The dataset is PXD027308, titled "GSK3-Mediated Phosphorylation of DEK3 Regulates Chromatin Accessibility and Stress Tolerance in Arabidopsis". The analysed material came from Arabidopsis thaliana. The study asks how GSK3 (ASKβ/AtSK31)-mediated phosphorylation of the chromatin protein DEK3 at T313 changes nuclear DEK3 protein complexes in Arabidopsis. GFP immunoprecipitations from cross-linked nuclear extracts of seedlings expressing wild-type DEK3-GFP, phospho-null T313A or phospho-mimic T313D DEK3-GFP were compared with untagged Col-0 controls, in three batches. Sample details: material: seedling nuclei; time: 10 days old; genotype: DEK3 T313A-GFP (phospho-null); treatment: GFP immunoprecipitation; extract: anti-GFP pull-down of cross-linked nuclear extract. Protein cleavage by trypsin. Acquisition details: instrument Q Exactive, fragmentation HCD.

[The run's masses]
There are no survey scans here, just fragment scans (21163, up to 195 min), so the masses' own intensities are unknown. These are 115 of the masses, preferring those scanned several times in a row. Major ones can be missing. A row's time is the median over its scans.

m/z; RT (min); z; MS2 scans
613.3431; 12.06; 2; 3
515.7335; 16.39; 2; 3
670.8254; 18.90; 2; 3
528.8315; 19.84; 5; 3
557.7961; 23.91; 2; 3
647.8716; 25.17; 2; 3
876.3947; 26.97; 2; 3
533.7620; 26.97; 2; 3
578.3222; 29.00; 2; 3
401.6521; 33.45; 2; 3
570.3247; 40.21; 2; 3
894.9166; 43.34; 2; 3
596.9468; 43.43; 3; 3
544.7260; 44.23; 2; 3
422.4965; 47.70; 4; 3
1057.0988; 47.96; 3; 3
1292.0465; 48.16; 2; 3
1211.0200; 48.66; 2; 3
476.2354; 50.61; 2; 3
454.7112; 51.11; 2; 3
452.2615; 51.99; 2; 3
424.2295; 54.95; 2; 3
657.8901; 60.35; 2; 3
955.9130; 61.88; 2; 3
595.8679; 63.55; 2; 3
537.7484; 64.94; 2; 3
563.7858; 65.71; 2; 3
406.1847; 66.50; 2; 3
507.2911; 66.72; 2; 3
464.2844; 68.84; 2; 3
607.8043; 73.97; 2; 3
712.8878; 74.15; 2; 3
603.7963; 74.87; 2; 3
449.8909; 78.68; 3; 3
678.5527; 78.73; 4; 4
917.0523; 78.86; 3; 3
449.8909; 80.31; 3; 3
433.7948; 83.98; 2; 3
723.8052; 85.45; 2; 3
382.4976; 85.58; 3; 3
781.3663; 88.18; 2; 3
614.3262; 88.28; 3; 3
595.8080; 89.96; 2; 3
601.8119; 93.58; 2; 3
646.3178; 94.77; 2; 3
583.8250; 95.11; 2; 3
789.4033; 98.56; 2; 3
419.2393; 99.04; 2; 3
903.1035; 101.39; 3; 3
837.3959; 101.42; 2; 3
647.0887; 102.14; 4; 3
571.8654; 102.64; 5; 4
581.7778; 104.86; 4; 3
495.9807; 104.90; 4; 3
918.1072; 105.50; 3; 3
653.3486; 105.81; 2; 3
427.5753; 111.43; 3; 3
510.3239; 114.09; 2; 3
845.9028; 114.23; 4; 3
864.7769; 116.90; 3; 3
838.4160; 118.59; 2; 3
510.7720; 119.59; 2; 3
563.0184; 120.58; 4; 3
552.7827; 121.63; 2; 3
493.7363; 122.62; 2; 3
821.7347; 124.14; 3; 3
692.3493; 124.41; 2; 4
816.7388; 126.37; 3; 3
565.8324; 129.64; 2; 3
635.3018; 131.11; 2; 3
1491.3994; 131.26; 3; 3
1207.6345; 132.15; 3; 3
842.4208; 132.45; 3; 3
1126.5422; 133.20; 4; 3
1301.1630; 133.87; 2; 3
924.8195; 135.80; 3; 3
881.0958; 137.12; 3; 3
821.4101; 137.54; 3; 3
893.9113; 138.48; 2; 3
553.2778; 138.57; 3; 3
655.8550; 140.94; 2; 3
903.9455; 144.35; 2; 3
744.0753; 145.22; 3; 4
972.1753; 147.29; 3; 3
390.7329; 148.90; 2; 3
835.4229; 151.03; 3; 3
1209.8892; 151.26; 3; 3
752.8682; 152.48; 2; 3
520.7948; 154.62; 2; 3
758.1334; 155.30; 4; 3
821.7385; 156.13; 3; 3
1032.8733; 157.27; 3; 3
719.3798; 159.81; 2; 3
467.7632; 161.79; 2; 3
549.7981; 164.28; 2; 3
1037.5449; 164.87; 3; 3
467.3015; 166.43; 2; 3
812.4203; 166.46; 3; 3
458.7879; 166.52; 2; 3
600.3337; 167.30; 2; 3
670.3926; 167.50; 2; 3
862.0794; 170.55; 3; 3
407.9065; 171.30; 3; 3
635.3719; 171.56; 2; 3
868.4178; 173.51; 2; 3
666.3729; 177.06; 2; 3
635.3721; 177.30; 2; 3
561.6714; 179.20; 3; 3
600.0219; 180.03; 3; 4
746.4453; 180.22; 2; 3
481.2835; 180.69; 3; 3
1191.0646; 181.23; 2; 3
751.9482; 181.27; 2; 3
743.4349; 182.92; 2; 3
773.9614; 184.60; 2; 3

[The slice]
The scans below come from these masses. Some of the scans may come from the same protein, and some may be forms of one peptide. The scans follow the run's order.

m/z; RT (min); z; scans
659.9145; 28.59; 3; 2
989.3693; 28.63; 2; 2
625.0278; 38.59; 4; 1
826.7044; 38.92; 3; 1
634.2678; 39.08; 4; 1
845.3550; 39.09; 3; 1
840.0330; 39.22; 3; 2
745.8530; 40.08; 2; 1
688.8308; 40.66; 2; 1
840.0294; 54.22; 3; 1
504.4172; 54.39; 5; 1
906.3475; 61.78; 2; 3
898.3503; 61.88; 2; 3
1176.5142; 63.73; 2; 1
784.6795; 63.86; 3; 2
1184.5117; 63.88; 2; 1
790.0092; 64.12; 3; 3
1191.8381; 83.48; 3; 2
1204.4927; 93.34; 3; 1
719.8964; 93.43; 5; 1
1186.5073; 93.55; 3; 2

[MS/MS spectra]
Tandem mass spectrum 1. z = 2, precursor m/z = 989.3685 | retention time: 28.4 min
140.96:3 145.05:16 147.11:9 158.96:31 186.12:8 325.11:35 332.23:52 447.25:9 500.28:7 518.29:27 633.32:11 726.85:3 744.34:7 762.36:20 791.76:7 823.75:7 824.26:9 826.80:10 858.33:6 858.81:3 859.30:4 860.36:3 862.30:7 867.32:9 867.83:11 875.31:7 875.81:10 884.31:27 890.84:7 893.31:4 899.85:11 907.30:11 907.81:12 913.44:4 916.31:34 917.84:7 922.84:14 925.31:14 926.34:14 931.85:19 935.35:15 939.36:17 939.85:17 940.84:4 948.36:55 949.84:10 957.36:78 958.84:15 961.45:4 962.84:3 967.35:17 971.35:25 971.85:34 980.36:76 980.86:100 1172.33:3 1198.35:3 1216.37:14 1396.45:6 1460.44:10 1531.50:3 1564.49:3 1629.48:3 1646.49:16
Identified fragments:
* 147.11 = y_1
* 332.23 = y_3
* 447.25 = y_4
* 518.29 = y_5
* 633.32 = y_6
* 762.36 = y_7
* 867.32 = y_16++
* 931.85 = y_17++
* 1216.37 = b_11
* 1460.44 = b_13
* 1646.49 = b_15
* 916.31 = b_17++
* 500.28 = y_5-H2O
* 744.34 = y_7-H2O
* 858.33 = y_16-H2O++
* 858.81 = y_16-NH3++
* 899.85 = y_17-CH4SO++
* 922.84 = y_17-H2O++
* 1198.35 = b_11-H2O
* 1629.48 = b_15-NH3
* 907.30 = b_17-H2O++
* 907.81 = b_17-NH3++
* 957.36 = p-CH4SO++
* 980.36 = p-H2O++
* 980.86 = p-NH3++
* 186.12 = int(GK)
* 859.30 = y_16-NH3++ M+1
* 867.83 = y_16++ M+1
Interpretation: DEGQAEATNM(ox)DEDADGKK plus a calcium ion in place of two protons (+37.947 Da), site not determined 0.40
From: DEK domain-containing chromatin-associated protein 3 (DEK3, Q9SUA1), if the peptide is right

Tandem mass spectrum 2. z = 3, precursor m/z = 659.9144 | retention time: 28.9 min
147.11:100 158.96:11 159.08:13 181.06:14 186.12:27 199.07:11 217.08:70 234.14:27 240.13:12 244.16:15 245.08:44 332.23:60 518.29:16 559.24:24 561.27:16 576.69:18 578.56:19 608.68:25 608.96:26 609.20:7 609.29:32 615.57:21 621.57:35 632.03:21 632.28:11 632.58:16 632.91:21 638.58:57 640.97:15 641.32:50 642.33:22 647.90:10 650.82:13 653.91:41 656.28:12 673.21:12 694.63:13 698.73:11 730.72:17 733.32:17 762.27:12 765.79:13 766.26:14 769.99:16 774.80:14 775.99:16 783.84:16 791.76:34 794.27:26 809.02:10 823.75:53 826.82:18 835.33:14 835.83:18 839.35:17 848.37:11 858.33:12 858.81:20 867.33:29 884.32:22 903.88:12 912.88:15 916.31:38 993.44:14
Identified fragments:
* 147.11 = y_1
* 332.23 = y_3
* 518.29 = y_5
* 774.80 = y_14++
* 867.33 = y_16++
* 578.56 = y_16+++
* 621.57 = y_17+++
* 245.08 = b_2
* 916.31 = b_17++
* 765.79 = y_14-H2O++
* 835.33 = y_16-CH4SO++
* 858.33 = y_16-H2O++
* 858.81 = y_16-NH3++
* 217.08 = a_2
* 638.58 = p-CH4SO+++
* 653.91 = p-H2O+++
* 835.83 = y_16-CH4SO++ M+1
Interpretation: DEGQAEATNM(ox)DEDADGKK with a calcium ion in place of two protons (+37.947 Da); the site is not settled 0.30
From: DEK domain-containing chromatin-associated protein 3 (DEK3, Q9SUA1), if the peptide is right

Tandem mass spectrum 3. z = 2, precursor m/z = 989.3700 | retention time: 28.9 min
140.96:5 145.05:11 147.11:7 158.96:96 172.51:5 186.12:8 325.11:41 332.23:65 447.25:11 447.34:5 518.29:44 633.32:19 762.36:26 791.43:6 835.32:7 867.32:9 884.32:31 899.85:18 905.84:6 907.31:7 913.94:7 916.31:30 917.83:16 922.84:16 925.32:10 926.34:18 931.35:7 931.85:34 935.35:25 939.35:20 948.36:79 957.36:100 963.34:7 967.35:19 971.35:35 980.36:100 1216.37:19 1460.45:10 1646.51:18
Identified fragments: no ion series assigned
Interpretation: not identified

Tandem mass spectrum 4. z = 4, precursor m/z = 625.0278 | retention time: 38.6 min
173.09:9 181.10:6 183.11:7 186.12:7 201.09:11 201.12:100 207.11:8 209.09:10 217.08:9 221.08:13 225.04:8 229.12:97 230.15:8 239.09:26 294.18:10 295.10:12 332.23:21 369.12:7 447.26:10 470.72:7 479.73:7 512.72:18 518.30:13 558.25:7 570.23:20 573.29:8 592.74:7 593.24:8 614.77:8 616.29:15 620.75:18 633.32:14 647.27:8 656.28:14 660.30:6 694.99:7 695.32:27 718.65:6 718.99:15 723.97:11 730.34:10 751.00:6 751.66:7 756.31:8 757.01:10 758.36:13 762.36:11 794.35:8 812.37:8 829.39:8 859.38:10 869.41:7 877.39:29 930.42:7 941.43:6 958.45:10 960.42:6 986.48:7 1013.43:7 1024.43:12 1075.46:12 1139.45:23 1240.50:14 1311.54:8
Identified fragments:
* 332.23 = y_3
* 447.26 = y_4
* 518.30 = y_5
* 633.32 = y_6
* 762.36 = y_7
* 877.39 = y_8
* 1024.43 = y_9
* 512.72 = y_9++
* 1139.45 = y_10
* 570.23 = y_10++
* 1240.50 = y_11
* 620.75 = y_11++
* 1311.54 = y_12
* 656.28 = y_12++
* 756.31 = y_14++
* 723.97 = y_20+++
* 757.01 = y_21+++
* 229.12 = b_2
* 986.48 = b_9
* 616.29 = y_6-NH3
* 859.38 = y_8-H2O
* 960.42 = y_9-CH4SO
* 647.27 = y_12-H2O++
* 201.12 = a_2
* 173.09 = int(AT)
* 186.12 = int(GK)
* 201.09 = int(AE)
* 217.08 = int(TN(deam))
* 230.15 = int(TK)
Interpretation: VEVTKDEGQAEATN(deam)M(ox)DEDADGKK 0.99
From: DEK domain-containing chromatin-associated protein 3 (DEK3, Q9SUA1)

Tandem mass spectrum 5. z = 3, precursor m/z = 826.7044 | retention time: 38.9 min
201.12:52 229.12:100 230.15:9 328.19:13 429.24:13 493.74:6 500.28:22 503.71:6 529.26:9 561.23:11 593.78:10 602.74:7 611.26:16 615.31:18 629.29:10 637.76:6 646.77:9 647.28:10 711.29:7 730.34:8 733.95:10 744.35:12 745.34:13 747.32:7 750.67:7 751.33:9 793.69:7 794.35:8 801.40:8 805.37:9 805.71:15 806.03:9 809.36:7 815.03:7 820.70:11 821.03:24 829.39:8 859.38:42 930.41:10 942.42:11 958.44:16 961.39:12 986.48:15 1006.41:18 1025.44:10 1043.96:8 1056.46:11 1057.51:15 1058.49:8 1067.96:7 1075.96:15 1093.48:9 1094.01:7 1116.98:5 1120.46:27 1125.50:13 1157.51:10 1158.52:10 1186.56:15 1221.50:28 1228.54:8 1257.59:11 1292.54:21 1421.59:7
Relative to scan 4, the neutral mass is about 18.99 Da lighter. The peaks in common include scan 4's b_2 and b_9. Shifted by that mass, divided by the ion's charge: scan 4's y_10 to 1120.46, y_11 to 1221.50, y_11++ to 611.26, y_12 to 1292.54, y_12++ to 646.77.
Identified fragments:
* 500.28 = y_5
* 615.31 = y_6
* 744.35 = y_7
* 859.38 = y_8
* 1006.41 = y_9
* 503.71 = y_9++
* 1120.46 = y_10
* 1221.50 = y_11
* 611.26 = y_11++
* 1292.54 = y_12
* 646.77 = y_12++
* 1421.59 = y_13
* 711.29 = y_13++
* 961.39 = y_18++
* 1075.96 = y_20++
* 1125.50 = y_21++
* 750.67 = y_21+++
* 229.12 = b_2
* 328.19 = b_3
* 801.40 = b_7
* 986.48 = b_9
* 493.74 = b_9++
* 1057.51 = b_10
* 529.26 = b_10++
* 1186.56 = b_11
* 593.78 = b_11++
* 1257.59 = b_12
* 1025.44 = b_19++
* 942.42 = y_9-CH4SO
* 1056.46 = y_10-CH4SO
* 1157.51 = y_11-CH4SO
* 602.74 = y_11-NH3++
* 1228.54 = y_12-CH4SO
* 637.76 = y_12-H2O++
* 1043.96 = y_20-CH4SO++
* 1116.98 = y_21-NH3++
* 201.12 = a_2
* 805.37 = p-CH4SO+++
* 820.70 = p-H2O+++
* 821.03 = p-NH3+++
* 230.15 = int(TK)
* 647.28 = y_12++ M+1
* 805.71 = p-CH4SO+++ M+1
* 1158.52 = y_11-CH4SO M+1
Interpretation: VEVTKDEGQAEATNM(ox)DEDAD(-h2o)GKK 0.80
From: DEK domain-containing chromatin-associated protein 3 (DEK3, Q9SUA1), if the peptide is right

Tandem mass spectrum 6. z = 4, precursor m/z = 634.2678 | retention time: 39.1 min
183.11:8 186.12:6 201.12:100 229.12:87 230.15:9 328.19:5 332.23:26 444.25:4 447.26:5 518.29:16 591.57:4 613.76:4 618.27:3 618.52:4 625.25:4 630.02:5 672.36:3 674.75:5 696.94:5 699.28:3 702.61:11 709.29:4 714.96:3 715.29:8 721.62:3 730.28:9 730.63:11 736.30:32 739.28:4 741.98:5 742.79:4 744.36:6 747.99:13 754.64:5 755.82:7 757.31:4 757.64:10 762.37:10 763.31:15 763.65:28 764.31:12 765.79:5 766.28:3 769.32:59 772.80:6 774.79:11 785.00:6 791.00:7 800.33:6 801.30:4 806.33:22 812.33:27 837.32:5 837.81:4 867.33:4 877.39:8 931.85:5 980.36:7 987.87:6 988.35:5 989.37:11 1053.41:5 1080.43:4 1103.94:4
Compared with scan 4, the neutral mass is about 36.96 Da heavier. Recurring here: scan 4's b_2, y_3, y_4, y_5, y_7 and y_8. Shifted by that mass, divided by the ion's charge: scan 4's y_14++ to 774.79, y_20+++ to 736.30, y_21+++ to 769.32.
Identified fragments:
* 332.23 = y_3
* 447.26 = y_4
* 518.29 = y_5
* 762.37 = y_7
* 877.39 = y_8
* 739.28 = y_13++
* 774.79 = y_14++
* 867.33 = y_16++
* 931.85 = y_17++
* 989.37 = y_18++
* 1053.41 = y_19++
* 702.61 = y_19+++
* 1103.94 = y_20++
* 736.30 = y_20+++
* 769.32 = y_21+++
* 812.33 = y_22+++
* 229.12 = b_2
* 328.19 = b_3
* 672.36 = b_6
* 755.82 = b_14++
* 744.36 = y_7-H2O
* 730.28 = y_13-H2O++
* 742.79 = y_14-CH4SO++
* 765.79 = y_14-H2O++
* 766.28 = y_14-NH3++
* 980.36 = y_18-H2O++
* 201.12 = a_2
* 618.27 = p-CH4SO++++
* 630.02 = p-NH3++++
* 186.12 = int(GK)
* 230.15 = int(TK)
* 444.25 = int(VTKD)
* 618.52 = p-CH4SO++++ M+1
Interpretation: VEVTKDEGQAEATNM(ox)DEDADGKK plus a calcium ion in place of two protons (+37.947 Da), site not determined 0.90
From: DEK domain-containing chromatin-associated protein 3 (DEK3, Q9SUA1)

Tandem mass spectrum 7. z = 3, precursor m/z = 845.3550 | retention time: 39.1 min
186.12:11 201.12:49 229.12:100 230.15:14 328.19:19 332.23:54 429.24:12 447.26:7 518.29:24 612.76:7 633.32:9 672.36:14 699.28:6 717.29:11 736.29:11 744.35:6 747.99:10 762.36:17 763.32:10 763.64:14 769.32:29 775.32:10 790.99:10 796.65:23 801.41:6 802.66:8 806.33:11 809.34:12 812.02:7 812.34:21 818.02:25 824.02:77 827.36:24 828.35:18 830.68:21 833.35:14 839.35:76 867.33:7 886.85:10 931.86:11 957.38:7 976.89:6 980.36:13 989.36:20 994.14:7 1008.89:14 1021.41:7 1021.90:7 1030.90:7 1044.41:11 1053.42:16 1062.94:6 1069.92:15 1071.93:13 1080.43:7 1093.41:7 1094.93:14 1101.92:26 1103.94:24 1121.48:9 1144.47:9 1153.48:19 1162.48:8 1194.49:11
Identified fragments: no ion series assigned
Interpretation: no reliable match

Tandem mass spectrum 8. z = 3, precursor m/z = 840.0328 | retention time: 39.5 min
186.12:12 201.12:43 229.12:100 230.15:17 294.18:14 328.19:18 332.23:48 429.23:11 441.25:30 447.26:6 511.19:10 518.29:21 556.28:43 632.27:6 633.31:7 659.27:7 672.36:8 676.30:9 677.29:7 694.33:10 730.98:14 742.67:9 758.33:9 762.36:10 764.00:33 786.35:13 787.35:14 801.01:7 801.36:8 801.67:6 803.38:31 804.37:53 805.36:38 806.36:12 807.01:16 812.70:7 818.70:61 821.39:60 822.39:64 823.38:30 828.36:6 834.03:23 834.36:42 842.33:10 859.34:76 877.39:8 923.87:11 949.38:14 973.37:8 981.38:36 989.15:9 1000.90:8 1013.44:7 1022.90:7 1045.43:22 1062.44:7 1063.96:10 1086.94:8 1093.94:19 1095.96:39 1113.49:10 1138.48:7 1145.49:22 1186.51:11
Against scan 6, this peptide measures about 15.97 Da lighter. The peaks in common include that scan's b_2, b_3, b_6, y_3, y_4, y_5, y_7 and y_8. Shifted by that mass, divided by the ion's charge: that scan's y_17++ to 923.87, y_18++ to 981.38, y_19++ to 1045.43, y_20++ to 1095.96, y_20+++ to 730.98.
Identified fragments:
* 332.23 = y_3
* 447.26 = y_4
* 518.29 = y_5
* 633.31 = y_6
* 762.36 = y_7
* 877.39 = y_8
* 1138.48 = y_10
* 923.87 = y_17++
* 981.38 = y_18++
* 1045.43 = y_19++
* 1095.96 = y_20++
* 730.98 = y_20+++
* 1145.49 = y_21++
* 764.00 = y_21+++
* 807.01 = y_22+++
* 229.12 = b_2
* 328.19 = b_3
* 429.23 = b_4
* 672.36 = b_6
* 1000.90 = b_18++
* 1093.94 = b_20++
* 949.38 = y_18-CH4SO++
* 1013.44 = y_19-CH4SO++
* 1063.96 = y_20-CH4SO++
* 1086.94 = y_20-H2O++
* 1113.49 = y_21-CH4SO++
* 201.12 = a_2
* 818.70 = p-CH4SO+++
* 834.03 = p-H2O+++
* 834.36 = p-NH3+++
* 186.12 = int(GK)
* 230.15 = int(TK)
Interpretation: VEVTKDEGQAEATNM(ox)DEDADGKK with a sodium ion in place of a proton (+21.982 Da); the site is not settled 0.90
From: DEK domain-containing chromatin-associated protein 3 (DEK3, Q9SUA1)

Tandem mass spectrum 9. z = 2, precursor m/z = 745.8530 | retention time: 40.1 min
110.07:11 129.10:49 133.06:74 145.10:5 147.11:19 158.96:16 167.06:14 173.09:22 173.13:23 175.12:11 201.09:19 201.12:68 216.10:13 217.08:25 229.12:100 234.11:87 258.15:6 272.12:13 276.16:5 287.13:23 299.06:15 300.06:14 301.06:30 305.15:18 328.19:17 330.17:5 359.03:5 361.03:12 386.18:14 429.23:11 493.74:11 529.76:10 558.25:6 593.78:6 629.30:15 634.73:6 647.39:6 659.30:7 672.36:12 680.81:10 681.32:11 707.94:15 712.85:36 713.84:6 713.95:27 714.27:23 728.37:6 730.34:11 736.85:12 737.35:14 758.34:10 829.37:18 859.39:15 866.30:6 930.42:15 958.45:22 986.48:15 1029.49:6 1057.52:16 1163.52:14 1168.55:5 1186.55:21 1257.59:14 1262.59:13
Compared with scan 4, this peptide measures about 1006.39 Da lighter. The peaks in common include that scan's b_2 and b_9. Shifted by that mass: that scan's y_10 to 133.06 (y_1 here), y_11 to 234.11 (y_2 here), y_12 to 305.15 (y_3 here).
Identified fragments:
* 133.06 = y_1
* 234.11 = y_2
* 305.15 = y_3
* 1163.52 = y_11
* 1262.59 = y_12
* 229.12 = b_2
* 328.19 = b_3
* 429.23 = b_4
* 672.36 = b_6
* 986.48 = b_9
* 493.74 = b_9++
* 1057.52 = b_10
* 1186.55 = b_11
* 593.78 = b_11++
* 1257.59 = b_12
* 629.30 = b_12++
* 216.10 = y_2-H2O
* 217.08 = y_2-NH3
* 287.13 = y_3-H2O
* 1168.55 = b_11-H2O
* 201.12 = a_2
* 736.85 = p-H2O++
* 737.35 = p-NH3++
* 145.10 = int(AT-CO)
* 173.09 = int(AT)
* 201.09 = int(AE)
* 272.12 = int(AEA)
* 330.17 = int(EVT)
Interpretation: VEVTKDEGQAEATN 0.99
From: DEK domain-containing chromatin-associated protein 3 (DEK3, Q9SUA1)

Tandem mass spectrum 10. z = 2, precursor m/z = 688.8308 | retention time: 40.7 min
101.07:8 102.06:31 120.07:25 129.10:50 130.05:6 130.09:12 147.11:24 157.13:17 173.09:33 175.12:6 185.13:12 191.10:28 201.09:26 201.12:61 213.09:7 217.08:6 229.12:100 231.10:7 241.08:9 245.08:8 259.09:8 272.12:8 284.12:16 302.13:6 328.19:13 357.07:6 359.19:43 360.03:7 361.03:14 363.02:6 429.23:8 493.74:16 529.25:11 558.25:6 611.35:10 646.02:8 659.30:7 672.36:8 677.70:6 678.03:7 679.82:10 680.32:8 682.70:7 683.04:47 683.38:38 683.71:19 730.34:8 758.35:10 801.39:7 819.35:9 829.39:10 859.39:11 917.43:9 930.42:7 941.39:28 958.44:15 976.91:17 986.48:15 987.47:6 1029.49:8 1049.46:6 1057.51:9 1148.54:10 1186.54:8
Relative to scan 9, the neutral mass is about 114.04 Da lighter. The peaks in common include scan 9's b_2, b_3, b_4, b_6, b_9, b_9++, b_10 and b_11. Moved by the same mass: scan 9's y_2 to 120.07 (y_1 here), y_3 to 191.10 (y_2 here), y_11 to 1049.46 (y_10 here), y_12 to 1148.54 (y_11 here).
Identified fragments:
* 120.07 = y_1
* 191.10 = y_2
* 1049.46 = y_10
* 1148.54 = y_11
* 229.12 = b_2
* 328.19 = b_3
* 429.23 = b_4
* 672.36 = b_6
* 801.39 = b_7
* 986.48 = b_9
* 493.74 = b_9++
* 1057.51 = b_10
* 529.25 = b_10++
* 1186.54 = b_11
* 102.06 = y_1-H2O
* 173.09 = y_2-H2O
* 302.13 = y_3-H2O
* 558.25 = y_6-H2O
* 930.42 = y_9-H2O
* 201.12 = a_2
* 679.82 = p-H2O++
* 680.32 = p-NH3++
* 201.09 = int(AE)
* 217.08 = int(DE-CO)
* 245.08 = int(DE)
* 272.12 = int(AEA)
* 101.07 = immonium Q
Interpretation: VEVTKDEGQAEAT 0.99
From: DEK domain-containing chromatin-associated protein 3 (DEK3, Q9SUA1)

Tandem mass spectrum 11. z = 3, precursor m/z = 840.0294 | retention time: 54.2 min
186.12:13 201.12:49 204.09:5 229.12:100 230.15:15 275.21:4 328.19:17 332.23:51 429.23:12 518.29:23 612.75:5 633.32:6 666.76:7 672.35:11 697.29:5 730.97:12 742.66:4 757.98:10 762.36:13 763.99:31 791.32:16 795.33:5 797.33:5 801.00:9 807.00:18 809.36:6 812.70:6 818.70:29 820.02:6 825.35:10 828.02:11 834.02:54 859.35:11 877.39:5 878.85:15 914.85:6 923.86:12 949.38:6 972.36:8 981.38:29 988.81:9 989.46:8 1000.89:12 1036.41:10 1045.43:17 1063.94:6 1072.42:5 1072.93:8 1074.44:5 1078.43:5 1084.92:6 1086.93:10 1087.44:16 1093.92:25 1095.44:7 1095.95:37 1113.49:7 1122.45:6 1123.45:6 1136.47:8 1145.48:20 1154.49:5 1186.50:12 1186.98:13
Relative to scan 9, the neutral mass is about 1027.37 Da heavier. The peaks in common include scan 9's b_2, b_3, b_4 and b_6.
Identified fragments:
* 275.21 = y_2
* 332.23 = y_3
* 518.29 = y_5
* 633.32 = y_6
* 762.36 = y_7
* 877.39 = y_8
* 859.35 = y_16++
* 923.86 = y_17++
* 981.38 = y_18++
* 1045.43 = y_19++
* 1095.95 = y_20++
* 730.97 = y_20+++
* 1145.48 = y_21++
* 763.99 = y_21+++
* 807.00 = y_22+++
* 229.12 = b_2
* 328.19 = b_3
* 429.23 = b_4
* 672.35 = b_6
* 612.75 = b_11++
* 878.85 = b_16++
* 1000.89 = b_18++
* 1036.41 = b_19++
* 1093.92 = b_20++
* 1122.45 = b_21++
* 1186.50 = b_22++
* 914.85 = y_17-H2O++
* 972.36 = y_18-H2O++
* 1086.93 = y_20-H2O++
* 1087.44 = y_20-NH3++
* 1136.47 = y_21-H2O++
* 1084.92 = b_20-H2O++
* 201.12 = a_2
* 834.02 = p-H2O+++
* 186.12 = int(GK)
* 230.15 = int(TK)
Interpretation: VEVTKDEGQAEATNMDEDADGKK with a potassium ion in place of a proton (+37.956 Da); the site is not settled 0.90
From: DEK domain-containing chromatin-associated protein 3 (DEK3, Q9SUA1)

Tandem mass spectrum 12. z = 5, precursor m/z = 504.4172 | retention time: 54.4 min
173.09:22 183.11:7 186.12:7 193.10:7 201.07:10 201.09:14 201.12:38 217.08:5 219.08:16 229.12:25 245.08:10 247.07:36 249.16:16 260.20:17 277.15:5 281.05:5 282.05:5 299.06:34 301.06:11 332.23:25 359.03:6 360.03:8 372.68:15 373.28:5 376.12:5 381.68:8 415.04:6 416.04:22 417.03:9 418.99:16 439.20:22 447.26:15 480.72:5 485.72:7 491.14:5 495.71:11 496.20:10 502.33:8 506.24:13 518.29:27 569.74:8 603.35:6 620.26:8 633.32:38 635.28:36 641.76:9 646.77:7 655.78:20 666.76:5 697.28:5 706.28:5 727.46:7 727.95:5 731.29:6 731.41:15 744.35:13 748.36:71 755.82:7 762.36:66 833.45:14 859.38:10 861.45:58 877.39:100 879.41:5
Identified fragments:
* 332.23 = y_3
* 447.26 = y_4
* 518.29 = y_5
* 633.32 = y_6
* 762.36 = y_7
* 381.68 = y_7++
* 877.39 = y_8
* 439.20 = y_8++
* 697.28 = y_19+++
* 229.12 = b_2
* 755.82 = b_14++
* 744.35 = y_7-H2O
* 372.68 = y_7-H2O++
* 859.38 = y_8-H2O
* 495.71 = y_9-H2O++
* 496.20 = y_9-NH3++
* 201.12 = a_2
* 173.09 = int(AT)
* 186.12 = int(GK)
* 217.08 = int(DE-CO)
* 219.08 = int(MD-CO)
* 245.08 = int(DE)
* 247.07 = int(MD)
* 376.12 = int(MDE)
* 491.14 = int(MDED)
Interpretation: VEVTKDEGQAEATNMDEDADGKK and a calcium ion in place of two protons (+37.947 Da), position not fixed by the fragments 0.40
From: DEK domain-containing chromatin-associated protein 3 (DEK3, Q9SUA1), if the peptide is right

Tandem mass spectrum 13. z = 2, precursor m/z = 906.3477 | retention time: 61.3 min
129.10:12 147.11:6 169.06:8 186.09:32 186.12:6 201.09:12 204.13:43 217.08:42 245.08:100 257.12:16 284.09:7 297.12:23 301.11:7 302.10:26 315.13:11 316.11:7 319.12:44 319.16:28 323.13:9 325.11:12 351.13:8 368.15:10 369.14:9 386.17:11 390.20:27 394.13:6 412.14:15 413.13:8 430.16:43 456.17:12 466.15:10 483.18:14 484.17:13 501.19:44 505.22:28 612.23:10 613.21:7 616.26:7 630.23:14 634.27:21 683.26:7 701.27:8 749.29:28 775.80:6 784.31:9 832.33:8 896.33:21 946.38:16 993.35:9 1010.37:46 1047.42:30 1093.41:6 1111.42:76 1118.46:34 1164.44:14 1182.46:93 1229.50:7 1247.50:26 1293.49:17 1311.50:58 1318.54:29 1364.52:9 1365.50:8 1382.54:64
Identified fragments:
* 147.11 = y_1
* 204.13 = y_2
* 319.16 = y_3
* 390.20 = y_4
* 505.22 = y_5
* 634.27 = y_6
* 749.29 = y_7
* 896.33 = y_8
* 1010.37 = y_9
* 1111.42 = y_10
* 1182.46 = y_11
* 1311.50 = y_12
* 1382.54 = y_13
* 784.31 = y_15++
* 245.08 = b_2
* 302.10 = b_3
* 430.16 = b_4
* 501.19 = b_5
* 630.23 = b_6
* 701.27 = b_7
* 129.10 = y_1-H2O
* 186.12 = y_2-H2O
* 616.26 = y_6-H2O
* 832.33 = y_8-CH4SO
* 946.38 = y_9-CH4SO
* 993.35 = y_9-NH3
* 1047.42 = y_10-CH4SO
* 1093.41 = y_10-H2O
* 1118.46 = y_11-CH4SO
* 1164.44 = y_11-H2O
* 1247.50 = y_12-CH4SO
* 1293.49 = y_12-H2O
* 1318.54 = y_13-CH4SO
* 1364.52 = y_13-H2O
* 1365.50 = y_13-NH3
* 775.80 = y_15-NH3++
* 284.09 = b_3-H2O
* 412.14 = b_4-H2O
* 413.13 = b_4-NH3
* 483.18 = b_5-H2O
* 484.17 = b_5-NH3
* 612.23 = b_6-H2O
* 613.21 = b_6-NH3
* 683.26 = b_7-H2O
* 217.08 = a_2
* 186.09 = int(GQ)
* 201.09 = int(AE)
* 257.12 = int(GQA)
* 297.12 = int(EGQ-H2O)
* 315.13 = int(EGQ)
* 316.11 = int(EDA)
* 386.17 = int(EGQA)
Interpretation: DEGQAEATNM(ox)DEDADGK 0.99
From: DEK domain-containing chromatin-associated protein 3 (DEK3, Q9SUA1)

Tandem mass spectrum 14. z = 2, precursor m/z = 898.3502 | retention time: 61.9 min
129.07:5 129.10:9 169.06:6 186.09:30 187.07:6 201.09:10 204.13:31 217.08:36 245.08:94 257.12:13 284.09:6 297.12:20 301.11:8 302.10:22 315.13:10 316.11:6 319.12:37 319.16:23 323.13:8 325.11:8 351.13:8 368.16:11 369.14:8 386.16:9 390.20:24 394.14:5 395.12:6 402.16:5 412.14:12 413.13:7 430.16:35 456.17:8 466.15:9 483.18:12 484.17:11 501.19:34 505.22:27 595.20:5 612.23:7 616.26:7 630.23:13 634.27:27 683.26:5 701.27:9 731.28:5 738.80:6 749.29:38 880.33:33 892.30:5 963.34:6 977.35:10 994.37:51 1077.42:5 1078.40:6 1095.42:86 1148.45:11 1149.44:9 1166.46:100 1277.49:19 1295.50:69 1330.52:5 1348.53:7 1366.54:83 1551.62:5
Compared with scan 13, the neutral mass is about 16.00 Da lighter. Shared peaks include that scan's b_6, b_7, y_2, y_3, y_4, y_5, y_6 and y_7. Moved by the same mass: scan 13's y_8 to 880.33, y_9 to 994.37, y_10 to 1095.42, y_11 to 1166.46, y_12 to 1295.50.
Identified fragments:
* 204.13 = y_2
* 319.16 = y_3
* 390.20 = y_4
* 505.22 = y_5
* 634.27 = y_6
* 749.29 = y_7
* 880.33 = y_8
* 994.37 = y_9
* 1095.42 = y_10
* 1166.46 = y_11
* 1295.50 = y_12
* 1366.54 = y_13
* 1551.62 = y_15
* 245.08 = b_2
* 302.10 = b_3
* 430.16 = b_4
* 501.19 = b_5
* 630.23 = b_6
* 701.27 = b_7
* 129.10 = y_1-H2O
* 616.26 = y_6-H2O
* 731.28 = y_7-H2O
* 977.35 = y_9-NH3
* 1077.42 = y_10-H2O
* 1078.40 = y_10-NH3
* 1148.45 = y_11-H2O
* 1149.44 = y_11-NH3
* 1277.49 = y_12-H2O
* 1348.53 = y_13-H2O
* 738.80 = y_14-H2O++
* 284.09 = b_3-H2O
* 412.14 = b_4-H2O
* 413.13 = b_4-NH3
* 483.18 = b_5-H2O
* 484.17 = b_5-NH3
* 612.23 = b_6-H2O
* 683.26 = b_7-H2O
* 217.08 = a_2
* 402.16 = a_4
* 169.06 = int(EG-H2O)
* 186.09 = int(GQ)
* 187.07 = int(EG)
* 201.09 = int(AE)
* 257.12 = int(GQA)
* 297.12 = int(EGQ-H2O)
* 315.13 = int(EGQ)
* 316.11 = int(EDA)
* 386.16 = int(EGQA)
Interpretation: DEGQAEATNMDEDADGK 0.99
From: DEK domain-containing chromatin-associated protein 3 (DEK3, Q9SUA1)

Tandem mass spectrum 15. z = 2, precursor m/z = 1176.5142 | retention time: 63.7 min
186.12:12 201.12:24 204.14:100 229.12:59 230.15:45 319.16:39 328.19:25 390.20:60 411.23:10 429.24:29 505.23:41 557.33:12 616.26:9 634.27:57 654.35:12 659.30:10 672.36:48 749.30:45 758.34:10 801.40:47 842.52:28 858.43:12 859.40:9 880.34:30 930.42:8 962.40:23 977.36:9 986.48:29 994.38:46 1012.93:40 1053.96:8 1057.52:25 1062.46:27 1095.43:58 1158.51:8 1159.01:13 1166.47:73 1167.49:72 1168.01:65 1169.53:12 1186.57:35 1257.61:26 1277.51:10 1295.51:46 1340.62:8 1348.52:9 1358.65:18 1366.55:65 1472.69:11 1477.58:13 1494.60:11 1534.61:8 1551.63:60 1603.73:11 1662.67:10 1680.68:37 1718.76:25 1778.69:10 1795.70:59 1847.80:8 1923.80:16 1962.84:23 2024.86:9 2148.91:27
Compared with scan 14, this peptide measures about 556.33 Da heavier. Shared peaks include scan 14's y_7, y_8, y_9, y_10, y_11, y_12, y_13 and y_15. Shifted by that mass: scan 14's b_2 to 801.40 (b_7 here), b_3 to 858.43 (b_8 here), b_4 to 986.48 (b_9 here), b_5 to 1057.52 (b_10 here), b_6 to 1186.57 (b_11 here).
Identified fragments:
* 204.14 = y_2
* 319.16 = y_3
* 390.20 = y_4
* 505.23 = y_5
* 634.27 = y_6
* 749.30 = y_7
* 880.34 = y_8
* 994.38 = y_9
* 1095.43 = y_10
* 1166.47 = y_11
* 1295.51 = y_12
* 1366.55 = y_13
* 1494.60 = y_14
* 1551.63 = y_15
* 1680.68 = y_16
* 1795.70 = y_17
* 1923.80 = y_18
* 962.40 = y_18++
* 2024.86 = y_19
* 1012.93 = y_19++
* 1062.46 = y_20++
* 229.12 = b_2
* 328.19 = b_3
* 429.24 = b_4
* 557.33 = b_5
* 672.36 = b_6
* 801.40 = b_7
* 858.43 = b_8
* 986.48 = b_9
* 1057.52 = b_10
* 1186.57 = b_11
* 1257.61 = b_12
* 1358.65 = b_13
* 1472.69 = b_14
* 1603.73 = b_15
* 1718.76 = b_16
* 1847.80 = b_17
* 1962.84 = b_18
* 2148.91 = b_20
* 186.12 = y_2-H2O
* 616.26 = y_6-H2O
* 977.36 = y_9-NH3
* 1277.51 = y_12-H2O
* 1477.58 = y_14-NH3
* 1534.61 = y_15-NH3
* 1662.67 = y_16-H2O
* 1778.69 = y_17-NH3
* 411.23 = b_4-H2O
* 654.35 = b_6-H2O
* 1169.53 = b_11-NH3
* 201.12 = a_2
* 1168.01 = p-NH3++
* 230.15 = int(TK)
Interpretation: VEVTKDEGQAEATNMDEDADGK 0.99
From: DEK domain-containing chromatin-associated protein 3 (DEK3, Q9SUA1)

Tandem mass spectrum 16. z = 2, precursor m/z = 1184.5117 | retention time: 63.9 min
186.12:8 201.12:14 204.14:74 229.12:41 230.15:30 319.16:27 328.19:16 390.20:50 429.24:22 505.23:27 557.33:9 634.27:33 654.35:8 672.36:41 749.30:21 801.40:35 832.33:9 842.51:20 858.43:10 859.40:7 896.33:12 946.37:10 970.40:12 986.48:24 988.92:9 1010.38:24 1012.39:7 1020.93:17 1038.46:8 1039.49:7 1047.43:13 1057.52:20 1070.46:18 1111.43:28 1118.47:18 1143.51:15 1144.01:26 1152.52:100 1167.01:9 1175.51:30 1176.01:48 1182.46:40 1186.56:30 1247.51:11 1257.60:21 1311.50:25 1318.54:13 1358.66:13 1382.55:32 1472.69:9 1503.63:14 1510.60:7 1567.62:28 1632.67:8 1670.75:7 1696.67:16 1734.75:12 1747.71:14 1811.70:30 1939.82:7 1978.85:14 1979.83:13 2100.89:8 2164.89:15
Compared with scan 15, the neutral mass is about 15.99 Da heavier. Shared peaks include that scan's b_13, b_14, y_2, y_3, y_4, y_5, y_6 and y_7. Shifted by that mass: scan 15's b_16 to 1734.75, b_20 to 2164.89, y_8 to 896.33, y_9 to 1010.38, y_10 to 1111.43.
Identified fragments:
* 204.14 = y_2
* 319.16 = y_3
* 390.20 = y_4
* 505.23 = y_5
* 634.27 = y_6
* 749.30 = y_7
* 896.33 = y_8
* 1010.38 = y_9
* 1111.43 = y_10
* 1182.46 = y_11
* 1311.50 = y_12
* 1382.55 = y_13
* 1510.60 = y_14
* 1567.62 = y_15
* 1696.67 = y_16
* 1811.70 = y_17
* 970.40 = y_18++
* 1020.93 = y_19++
* 1070.46 = y_20++
* 229.12 = b_2
* 328.19 = b_3
* 429.24 = b_4
* 557.33 = b_5
* 672.36 = b_6
* 801.40 = b_7
* 858.43 = b_8
* 986.48 = b_9
* 1057.52 = b_10
* 1186.56 = b_11
* 1257.60 = b_12
* 1358.66 = b_13
* 1472.69 = b_14
* 1734.75 = b_16
* 2164.89 = b_20
* 186.12 = y_2-H2O
* 832.33 = y_8-CH4SO
* 1047.43 = y_10-CH4SO
* 1118.47 = y_11-CH4SO
* 1247.51 = y_12-CH4SO
* 1318.54 = y_13-CH4SO
* 1503.63 = y_15-CH4SO
* 1632.67 = y_16-CH4SO
* 1747.71 = y_17-CH4SO
* 988.92 = y_19-CH4SO++
* 1038.46 = y_20-CH4SO++
* 654.35 = b_6-H2O
* 1670.75 = b_16-CH4SO
* 2100.89 = b_20-CH4SO
* 201.12 = a_2
* 1152.52 = p-CH4SO++
* 1175.51 = p-H2O++
* 1176.01 = p-NH3++
* 230.15 = int(TK)
Interpretation: VEVTKDEGQAEATNM(ox)DEDADGK 0.99
From: DEK domain-containing chromatin-associated protein 3 (DEK3, Q9SUA1)

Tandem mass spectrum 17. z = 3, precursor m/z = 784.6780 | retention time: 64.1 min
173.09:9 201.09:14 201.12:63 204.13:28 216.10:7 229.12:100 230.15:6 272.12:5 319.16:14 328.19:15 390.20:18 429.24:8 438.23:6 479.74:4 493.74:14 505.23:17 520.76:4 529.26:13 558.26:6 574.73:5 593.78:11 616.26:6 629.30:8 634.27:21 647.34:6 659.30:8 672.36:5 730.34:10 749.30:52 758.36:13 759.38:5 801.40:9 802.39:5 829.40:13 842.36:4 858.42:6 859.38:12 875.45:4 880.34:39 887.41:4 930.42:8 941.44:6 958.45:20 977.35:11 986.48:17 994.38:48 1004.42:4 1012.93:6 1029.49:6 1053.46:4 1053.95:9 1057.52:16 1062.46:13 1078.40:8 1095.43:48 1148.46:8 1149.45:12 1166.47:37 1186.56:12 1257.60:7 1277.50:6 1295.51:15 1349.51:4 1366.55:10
Same neutral mass as scan 15, at another charge and at about the same time. The peaks in common include scan 15's y_8, y_9, y_10, y_11, y_12, y_13, y_19++ and y_20++.
Identified fragments:
* 204.13 = y_2
* 319.16 = y_3
* 390.20 = y_4
* 505.23 = y_5
* 634.27 = y_6
* 749.30 = y_7
* 880.34 = y_8
* 994.38 = y_9
* 1095.43 = y_10
* 1166.47 = y_11
* 1295.51 = y_12
* 1366.55 = y_13
* 1012.93 = y_19++
* 1062.46 = y_20++
* 229.12 = b_2
* 328.19 = b_3
* 429.24 = b_4
* 672.36 = b_6
* 801.40 = b_7
* 858.42 = b_8
* 986.48 = b_9
* 493.74 = b_9++
* 1057.52 = b_10
* 529.26 = b_10++
* 1186.56 = b_11
* 593.78 = b_11++
* 1257.60 = b_12
* 616.26 = y_6-H2O
* 977.35 = y_9-NH3
* 1078.40 = y_10-NH3
* 1148.46 = y_11-H2O
* 1149.45 = y_11-NH3
* 574.73 = y_11-H2O++
* 1277.50 = y_12-H2O
* 1349.51 = y_13-NH3
* 1004.42 = y_19-NH3++
* 1053.95 = y_20-NH3++
* 201.12 = a_2
* 173.09 = int(AT)
* 201.09 = int(AE)
* 216.10 = int(TN)
* 230.15 = int(TK)
* 272.12 = int(AEA)
Interpretation: VEVTKDEGQAEATNMDEDADGK 0.99
From: DEK domain-containing chromatin-associated protein 3 (DEK3, Q9SUA1)

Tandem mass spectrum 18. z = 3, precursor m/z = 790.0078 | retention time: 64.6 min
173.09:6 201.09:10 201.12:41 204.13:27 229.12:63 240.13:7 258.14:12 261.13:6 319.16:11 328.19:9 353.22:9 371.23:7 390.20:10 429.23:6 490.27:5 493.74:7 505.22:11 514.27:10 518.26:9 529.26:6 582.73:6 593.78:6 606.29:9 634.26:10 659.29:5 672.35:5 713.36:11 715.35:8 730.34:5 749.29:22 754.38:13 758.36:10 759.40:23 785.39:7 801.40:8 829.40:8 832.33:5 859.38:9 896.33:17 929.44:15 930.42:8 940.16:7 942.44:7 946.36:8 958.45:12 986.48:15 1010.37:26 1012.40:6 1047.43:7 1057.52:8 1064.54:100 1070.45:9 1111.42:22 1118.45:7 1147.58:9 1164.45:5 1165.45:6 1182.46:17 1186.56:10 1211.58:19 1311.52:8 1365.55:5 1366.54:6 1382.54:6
Same neutral mass as scan 16, in a different charge state. The peaks in common include scan 16's y_6, y_7, y_8, y_9, y_10, y_11, y_13 and y_20++.
Identified fragments:
* 204.13 = y_2
* 319.16 = y_3
* 390.20 = y_4
* 505.22 = y_5
* 634.26 = y_6
* 749.29 = y_7
* 896.33 = y_8
* 1010.37 = y_9
* 1111.42 = y_10
* 1182.46 = y_11
* 1382.54 = y_13
* 1070.45 = y_20++
* 229.12 = b_2
* 328.19 = b_3
* 429.23 = b_4
* 672.35 = b_6
* 801.40 = b_7
* 986.48 = b_9
* 493.74 = b_9++
* 1057.52 = b_10
* 529.26 = b_10++
* 1186.56 = b_11
* 593.78 = b_11++
* 832.33 = y_8-CH4SO
* 1047.43 = y_10-CH4SO
* 1118.45 = y_11-CH4SO
* 1164.45 = y_11-H2O
* 582.73 = y_11-H2O++
* 1012.40 = y_19-NH3++
* 201.12 = a_2
* 173.09 = int(AT)
* 201.09 = int(AE)
* 1165.45 = y_11-H2O M+1
Interpretation: VEVTKDEGQAEATNM(ox)DEDADGK 0.99
From: DEK domain-containing chromatin-associated protein 3 (DEK3, Q9SUA1)

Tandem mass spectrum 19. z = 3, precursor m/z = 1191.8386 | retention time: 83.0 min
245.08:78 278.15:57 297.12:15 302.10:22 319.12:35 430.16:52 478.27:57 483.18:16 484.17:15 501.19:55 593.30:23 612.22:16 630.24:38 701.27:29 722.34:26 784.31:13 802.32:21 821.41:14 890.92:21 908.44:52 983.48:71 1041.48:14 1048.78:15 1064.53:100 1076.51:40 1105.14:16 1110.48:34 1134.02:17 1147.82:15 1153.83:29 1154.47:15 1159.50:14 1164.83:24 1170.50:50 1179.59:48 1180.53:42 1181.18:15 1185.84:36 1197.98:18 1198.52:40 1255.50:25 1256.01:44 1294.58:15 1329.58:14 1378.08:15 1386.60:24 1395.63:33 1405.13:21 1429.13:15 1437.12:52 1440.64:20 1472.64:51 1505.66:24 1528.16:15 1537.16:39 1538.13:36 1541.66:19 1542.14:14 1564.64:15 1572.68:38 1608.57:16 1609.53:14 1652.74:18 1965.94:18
Relative to scan 13, this peptide measures about 1761.81 Da heavier. The peaks in common include scan 13's b_2, b_3, b_4, b_5, b_6 and b_7. Moved by the same mass: that scan's y_2 to 1965.94 (y_18 here).
Identified fragments:
* 278.15 = y_2
* 478.27 = y_4
* 593.30 = y_5
* 722.34 = y_6
* 821.41 = y_7
* 908.44 = y_8
* 1064.53 = y_10
* 1294.58 = y_12
* 1395.63 = y_13
* 1652.74 = y_15
* 890.92 = y_16++
* 1965.94 = y_18
* 983.48 = y_18++
* 1076.51 = y_20++
* 1134.02 = y_21++
* 1329.58 = y_24++
* 1386.60 = y_25++
* 1437.12 = y_26++
* 1472.64 = y_27++
* 1537.16 = y_28++
* 1572.68 = y_29++
* 1110.48 = y_31+++
* 245.08 = b_2
* 302.10 = b_3
* 430.16 = b_4
* 501.19 = b_5
* 630.24 = b_6
* 701.27 = b_7
* 802.32 = b_8
* 1608.57 = b_15
* 1197.98 = b_22++
* 1255.50 = b_23++
* 1378.08 = y_25-NH3++
* 1405.13 = y_26-CH4SO++
* 1440.64 = y_27-CH4SO++
* 1528.16 = y_28-H2O++
* 483.18 = b_5-H2O
* 484.17 = b_5-NH3
* 612.22 = b_6-H2O
* 784.31 = b_8-H2O
* 1170.50 = p-CH4SO+++
* 1185.84 = p-H2O+++
* 1256.01 = b_23++ M+1
Interpretation: DEGQAEATNM(ox)DEDADGKKEQTDDGVSVEDTVMK 0.99
From: DEK domain-containing chromatin-associated protein 3 (DEK3, Q9SUA1)

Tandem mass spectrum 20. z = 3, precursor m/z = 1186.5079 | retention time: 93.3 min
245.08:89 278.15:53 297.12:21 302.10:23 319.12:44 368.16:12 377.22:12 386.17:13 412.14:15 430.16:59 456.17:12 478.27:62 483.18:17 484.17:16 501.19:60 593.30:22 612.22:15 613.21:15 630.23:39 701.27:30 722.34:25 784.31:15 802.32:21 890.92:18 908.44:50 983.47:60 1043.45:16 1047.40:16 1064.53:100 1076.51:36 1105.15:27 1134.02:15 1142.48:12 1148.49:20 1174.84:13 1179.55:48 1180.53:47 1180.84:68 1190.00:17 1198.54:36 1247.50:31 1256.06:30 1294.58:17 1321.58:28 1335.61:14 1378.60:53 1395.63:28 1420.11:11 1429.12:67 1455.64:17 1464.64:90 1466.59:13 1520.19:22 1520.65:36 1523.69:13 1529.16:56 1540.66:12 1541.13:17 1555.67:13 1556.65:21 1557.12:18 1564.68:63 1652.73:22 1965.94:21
Relative to scan 19, this peptide measures about 15.99 Da lighter. Recurring here: that scan's y_12, y_13, y_15, y_16++, y_18, y_18++, y_20++ and y_21++. Shifted by that mass, divided by the ion's charge: scan 19's b_23++ to 1247.50, y_24++ to 1321.58, y_25++ to 1378.60, y_26++ to 1429.12, y_27++ to 1464.64.
Identified fragments:
* 278.15 = y_2
* 377.22 = y_3
* 478.27 = y_4
* 593.30 = y_5
* 722.34 = y_6
* 908.44 = y_8
* 1064.53 = y_10
* 1179.55 = y_11
* 1294.58 = y_12
* 1395.63 = y_13
* 1523.69 = y_14
* 1652.73 = y_15
* 890.92 = y_16++
* 1965.94 = y_18
* 983.47 = y_18++
* 1076.51 = y_20++
* 1134.02 = y_21++
* 1198.54 = y_22++
* 1256.06 = y_23++
* 1321.58 = y_24++
* 1378.60 = y_25++
* 1429.12 = y_26++
* 1464.64 = y_27++
* 1529.16 = y_28++
* 1564.68 = y_29++
* 1105.15 = y_31+++
* 245.08 = b_2
* 302.10 = b_3
* 430.16 = b_4
* 501.19 = b_5
* 630.23 = b_6
* 701.27 = b_7
* 802.32 = b_8
* 1047.40 = b_10
* 1247.50 = b_23++
* 1420.11 = y_26-H2O++
* 1455.64 = y_27-H2O++
* 1520.65 = y_28-NH3++
* 1555.67 = y_29-H2O++
* 412.14 = b_4-H2O
* 483.18 = b_5-H2O
* 484.17 = b_5-NH3
* 612.22 = b_6-H2O
* 613.21 = b_6-NH3
* 784.31 = b_8-H2O
* 1180.84 = p-NH3+++
* 386.17 = int(EGQA)
Interpretation: DEGQAEATNMDEDADGKKEQTDDGVSVEDTVMK 0.99
From: DEK domain-containing chromatin-associated protein 3 (DEK3, Q9SUA1)

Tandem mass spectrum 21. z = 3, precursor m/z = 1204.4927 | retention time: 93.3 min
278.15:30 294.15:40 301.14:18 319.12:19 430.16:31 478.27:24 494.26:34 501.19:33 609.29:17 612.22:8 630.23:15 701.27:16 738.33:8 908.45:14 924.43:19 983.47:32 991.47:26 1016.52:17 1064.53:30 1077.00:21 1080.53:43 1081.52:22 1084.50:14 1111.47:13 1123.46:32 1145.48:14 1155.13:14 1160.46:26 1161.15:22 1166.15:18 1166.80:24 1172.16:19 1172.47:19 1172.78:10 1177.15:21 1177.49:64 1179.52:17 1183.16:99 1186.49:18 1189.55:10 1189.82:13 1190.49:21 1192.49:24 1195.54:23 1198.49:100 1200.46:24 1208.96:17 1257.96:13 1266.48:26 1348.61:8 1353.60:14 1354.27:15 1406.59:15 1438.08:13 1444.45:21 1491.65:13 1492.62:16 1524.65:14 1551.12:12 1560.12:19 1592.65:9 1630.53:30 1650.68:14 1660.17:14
Identified fragments:
* 294.15 = y_2
* 494.26 = y_4
* 609.29 = y_5
* 738.33 = y_6
* 924.43 = y_8
* 1080.53 = y_10
* 1195.54 = y_11
* 991.47 = y_18++
* 1084.50 = y_20++
* 1166.15 = y_32+++
* 430.16 = b_4
* 501.19 = b_5
* 630.23 = b_6
* 701.27 = b_7
* 1444.45 = b_13
* 1630.53 = b_15
* 1208.96 = b_22++
* 1266.48 = b_23++
* 1016.52 = y_10-CH4SO
* 612.22 = b_6-H2O
* 1200.46 = b_22-NH3++
* 1257.96 = b_23-NH3++
* 1650.68 = b_31-H2O++
* 1183.16 = p-CH4SO+++
* 1198.49 = p-H2O+++
Interpretation: DEGQAEATNMDEDADGKKEQTDDGVSVEDTVM(ox)K + a potassium ion in place of a proton (+37.956 Da) (site open) 0.40
From: DEK domain-containing chromatin-associated protein 3 (DEK3, Q9SUA1), if the peptide is right

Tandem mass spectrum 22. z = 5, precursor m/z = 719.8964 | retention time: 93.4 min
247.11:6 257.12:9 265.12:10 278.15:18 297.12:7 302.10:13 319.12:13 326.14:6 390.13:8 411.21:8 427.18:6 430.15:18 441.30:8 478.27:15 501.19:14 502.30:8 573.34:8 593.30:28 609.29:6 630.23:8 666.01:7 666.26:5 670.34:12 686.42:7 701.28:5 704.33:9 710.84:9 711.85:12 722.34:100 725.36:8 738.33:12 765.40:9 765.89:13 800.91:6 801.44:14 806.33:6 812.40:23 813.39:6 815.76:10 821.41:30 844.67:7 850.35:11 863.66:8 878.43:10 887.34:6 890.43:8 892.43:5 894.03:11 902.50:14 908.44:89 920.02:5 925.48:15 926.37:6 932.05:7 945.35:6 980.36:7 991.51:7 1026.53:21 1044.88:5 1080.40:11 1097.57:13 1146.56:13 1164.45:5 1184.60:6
Identified fragments:
* 278.15 = y_2
* 478.27 = y_4
* 593.30 = y_5
* 722.34 = y_6
* 821.41 = y_7
* 411.21 = y_7++
* 908.44 = y_8
* 850.35 = y_23+++
* 894.03 = y_24+++
* 932.05 = y_25+++
* 302.10 = b_3
* 430.15 = b_4
* 501.19 = b_5
* 630.23 = b_6
* 701.28 = b_7
* 863.66 = b_24+++
* 704.33 = y_6-H2O
* 890.43 = y_8-H2O
* 257.12 = int(GQA)
Interpretation: DEGQAEATNMDEDADGKKEQTDDGVSVEDTVMK with a calcium ion in place of two protons (+37.947 Da); the site is not settled 0.40
From: DEK domain-containing chromatin-associated protein 3 (DEK3, Q9SUA1), if the peptide is right

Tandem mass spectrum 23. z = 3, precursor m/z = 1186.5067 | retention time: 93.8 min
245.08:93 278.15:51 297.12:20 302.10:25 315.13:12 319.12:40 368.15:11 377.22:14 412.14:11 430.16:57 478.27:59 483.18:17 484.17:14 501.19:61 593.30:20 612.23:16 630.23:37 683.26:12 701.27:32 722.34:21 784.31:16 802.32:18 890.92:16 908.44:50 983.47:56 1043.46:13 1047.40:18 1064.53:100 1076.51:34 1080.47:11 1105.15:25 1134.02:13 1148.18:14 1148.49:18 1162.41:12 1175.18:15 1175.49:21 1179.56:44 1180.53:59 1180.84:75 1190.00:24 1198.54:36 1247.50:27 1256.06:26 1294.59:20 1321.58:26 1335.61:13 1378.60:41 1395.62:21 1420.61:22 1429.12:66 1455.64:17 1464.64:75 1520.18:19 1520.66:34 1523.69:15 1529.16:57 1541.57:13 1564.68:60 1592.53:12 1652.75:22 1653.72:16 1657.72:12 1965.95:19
Same precursor as scan 20. Recurring here: scan 20's y_23++, y_24++, y_25++, y_26++, y_27++, y_28++, y_29++ and y_31+++.
Identified fragments:
* 278.15 = y_2
* 377.22 = y_3
* 478.27 = y_4
* 593.30 = y_5
* 722.34 = y_6
* 908.44 = y_8
* 1064.53 = y_10
* 1179.56 = y_11
* 1294.59 = y_12
* 1395.62 = y_13
* 1523.69 = y_14
* 1652.75 = y_15
* 890.92 = y_16++
* 1965.95 = y_18
* 983.47 = y_18++
* 1076.51 = y_20++
* 1134.02 = y_21++
* 1198.54 = y_22++
* 1256.06 = y_23++
* 1321.58 = y_24++
* 1378.60 = y_25++
* 1429.12 = y_26++
* 1464.64 = y_27++
* 1529.16 = y_28++
* 1564.68 = y_29++
* 1105.15 = y_31+++
* 245.08 = b_2
* 302.10 = b_3
* 430.16 = b_4
* 501.19 = b_5
* 630.23 = b_6
* 701.27 = b_7
* 802.32 = b_8
* 1047.40 = b_10
* 1247.50 = b_23++
* 1420.61 = y_26-NH3++
* 1455.64 = y_27-H2O++
* 1520.66 = y_28-NH3++
* 412.14 = b_4-H2O
* 483.18 = b_5-H2O
* 484.17 = b_5-NH3
* 612.23 = b_6-H2O
* 683.26 = b_7-H2O
* 784.31 = b_8-H2O
* 1180.84 = p-NH3+++
* 297.12 = int(EGQ-H2O)
* 315.13 = int(EGQ)
Interpretation: DEGQAEATNMDEDADGKKEQTDDGVSVEDTVMK 0.99
From: DEK domain-containing chromatin-associated protein 3 (DEK3, Q9SUA1)

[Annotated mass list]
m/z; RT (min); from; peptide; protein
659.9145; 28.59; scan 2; DEGQAEATNM(ox)DEDADGKK, carrying a calcium ion in place of two protons (+37.947 Da) at an undetermined site (only a guess); DEK3, if the peptide is right
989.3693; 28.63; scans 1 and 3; DEGQAEATNM(ox)DEDADGKK + a calcium ion in place of two protons (+37.947 Da) (site open) (only a guess); DEK3, if the peptide is right
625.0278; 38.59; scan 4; VEVTKDEGQAEATN(deam)M(ox)DEDADGKK; DEK3
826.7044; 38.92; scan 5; VEVTKDEGQAEATNM(ox)DEDAD(-h2o)GKK (uncertain); DEK3, if the peptide is right
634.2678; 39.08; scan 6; VEVTKDEGQAEATNM(ox)DEDADGKK, carrying a calcium ion in place of two protons (+37.947 Da) at an undetermined site; DEK3
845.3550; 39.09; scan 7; unlabelled; -
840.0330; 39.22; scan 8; VEVTKDEGQAEATNM(ox)DEDADGKK with a sodium ion in place of a proton (+21.982 Da) (unlocalised); DEK3
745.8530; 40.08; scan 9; VEVTKDEGQAEATN; DEK3
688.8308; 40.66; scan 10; VEVTKDEGQAEAT; DEK3
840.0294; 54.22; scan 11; VEVTKDEGQAEATNMDEDADGKK plus a potassium ion in place of a proton (+37.956 Da), site not determined; DEK3
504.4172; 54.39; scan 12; VEVTKDEGQAEATNMDEDADGKK plus a calcium ion in place of two protons (+37.947 Da), site not determined (only a guess); DEK3, if the peptide is right
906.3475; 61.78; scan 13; DEGQAEATNM(ox)DEDADGK; DEK3
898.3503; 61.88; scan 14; DEGQAEATNMDEDADGK; DEK3
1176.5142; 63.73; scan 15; VEVTKDEGQAEATNMDEDADGK; DEK3
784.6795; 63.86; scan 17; VEVTKDEGQAEATNMDEDADGK; DEK3
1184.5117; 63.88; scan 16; VEVTKDEGQAEATNM(ox)DEDADGK; DEK3
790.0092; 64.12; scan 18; VEVTKDEGQAEATNM(ox)DEDADGK; DEK3
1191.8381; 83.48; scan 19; DEGQAEATNM(ox)DEDADGKKEQTDDGVSVEDTVMK; DEK3
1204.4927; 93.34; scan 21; DEGQAEATNMDEDADGKKEQTDDGVSVEDTVM(ox)K, carrying a potassium ion in place of a proton (+37.956 Da) at an undetermined site (only a guess); DEK3, if the peptide is right
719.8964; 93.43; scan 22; DEGQAEATNMDEDADGKKEQTDDGVSVEDTVMK and a calcium ion in place of two protons (+37.947 Da), position not fixed by the fragments (only a guess); DEK3, if the peptide is right
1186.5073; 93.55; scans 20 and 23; DEGQAEATNMDEDADGKKEQTDDGVSVEDTVMK; DEK3

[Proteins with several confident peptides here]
- Scans 4, 6, 8, 9, 10, 11, 13, 14, 15, 16, 17, 18, 19, 20 and 23: 6 peptides of DEK domain-containing chromatin-associated protein 3 (DEK3, Q9SUA1). These scans cover residues 90-127 of its 763 residues. Scans 1, 2, 5, 12, 21 and 22 may belong here too.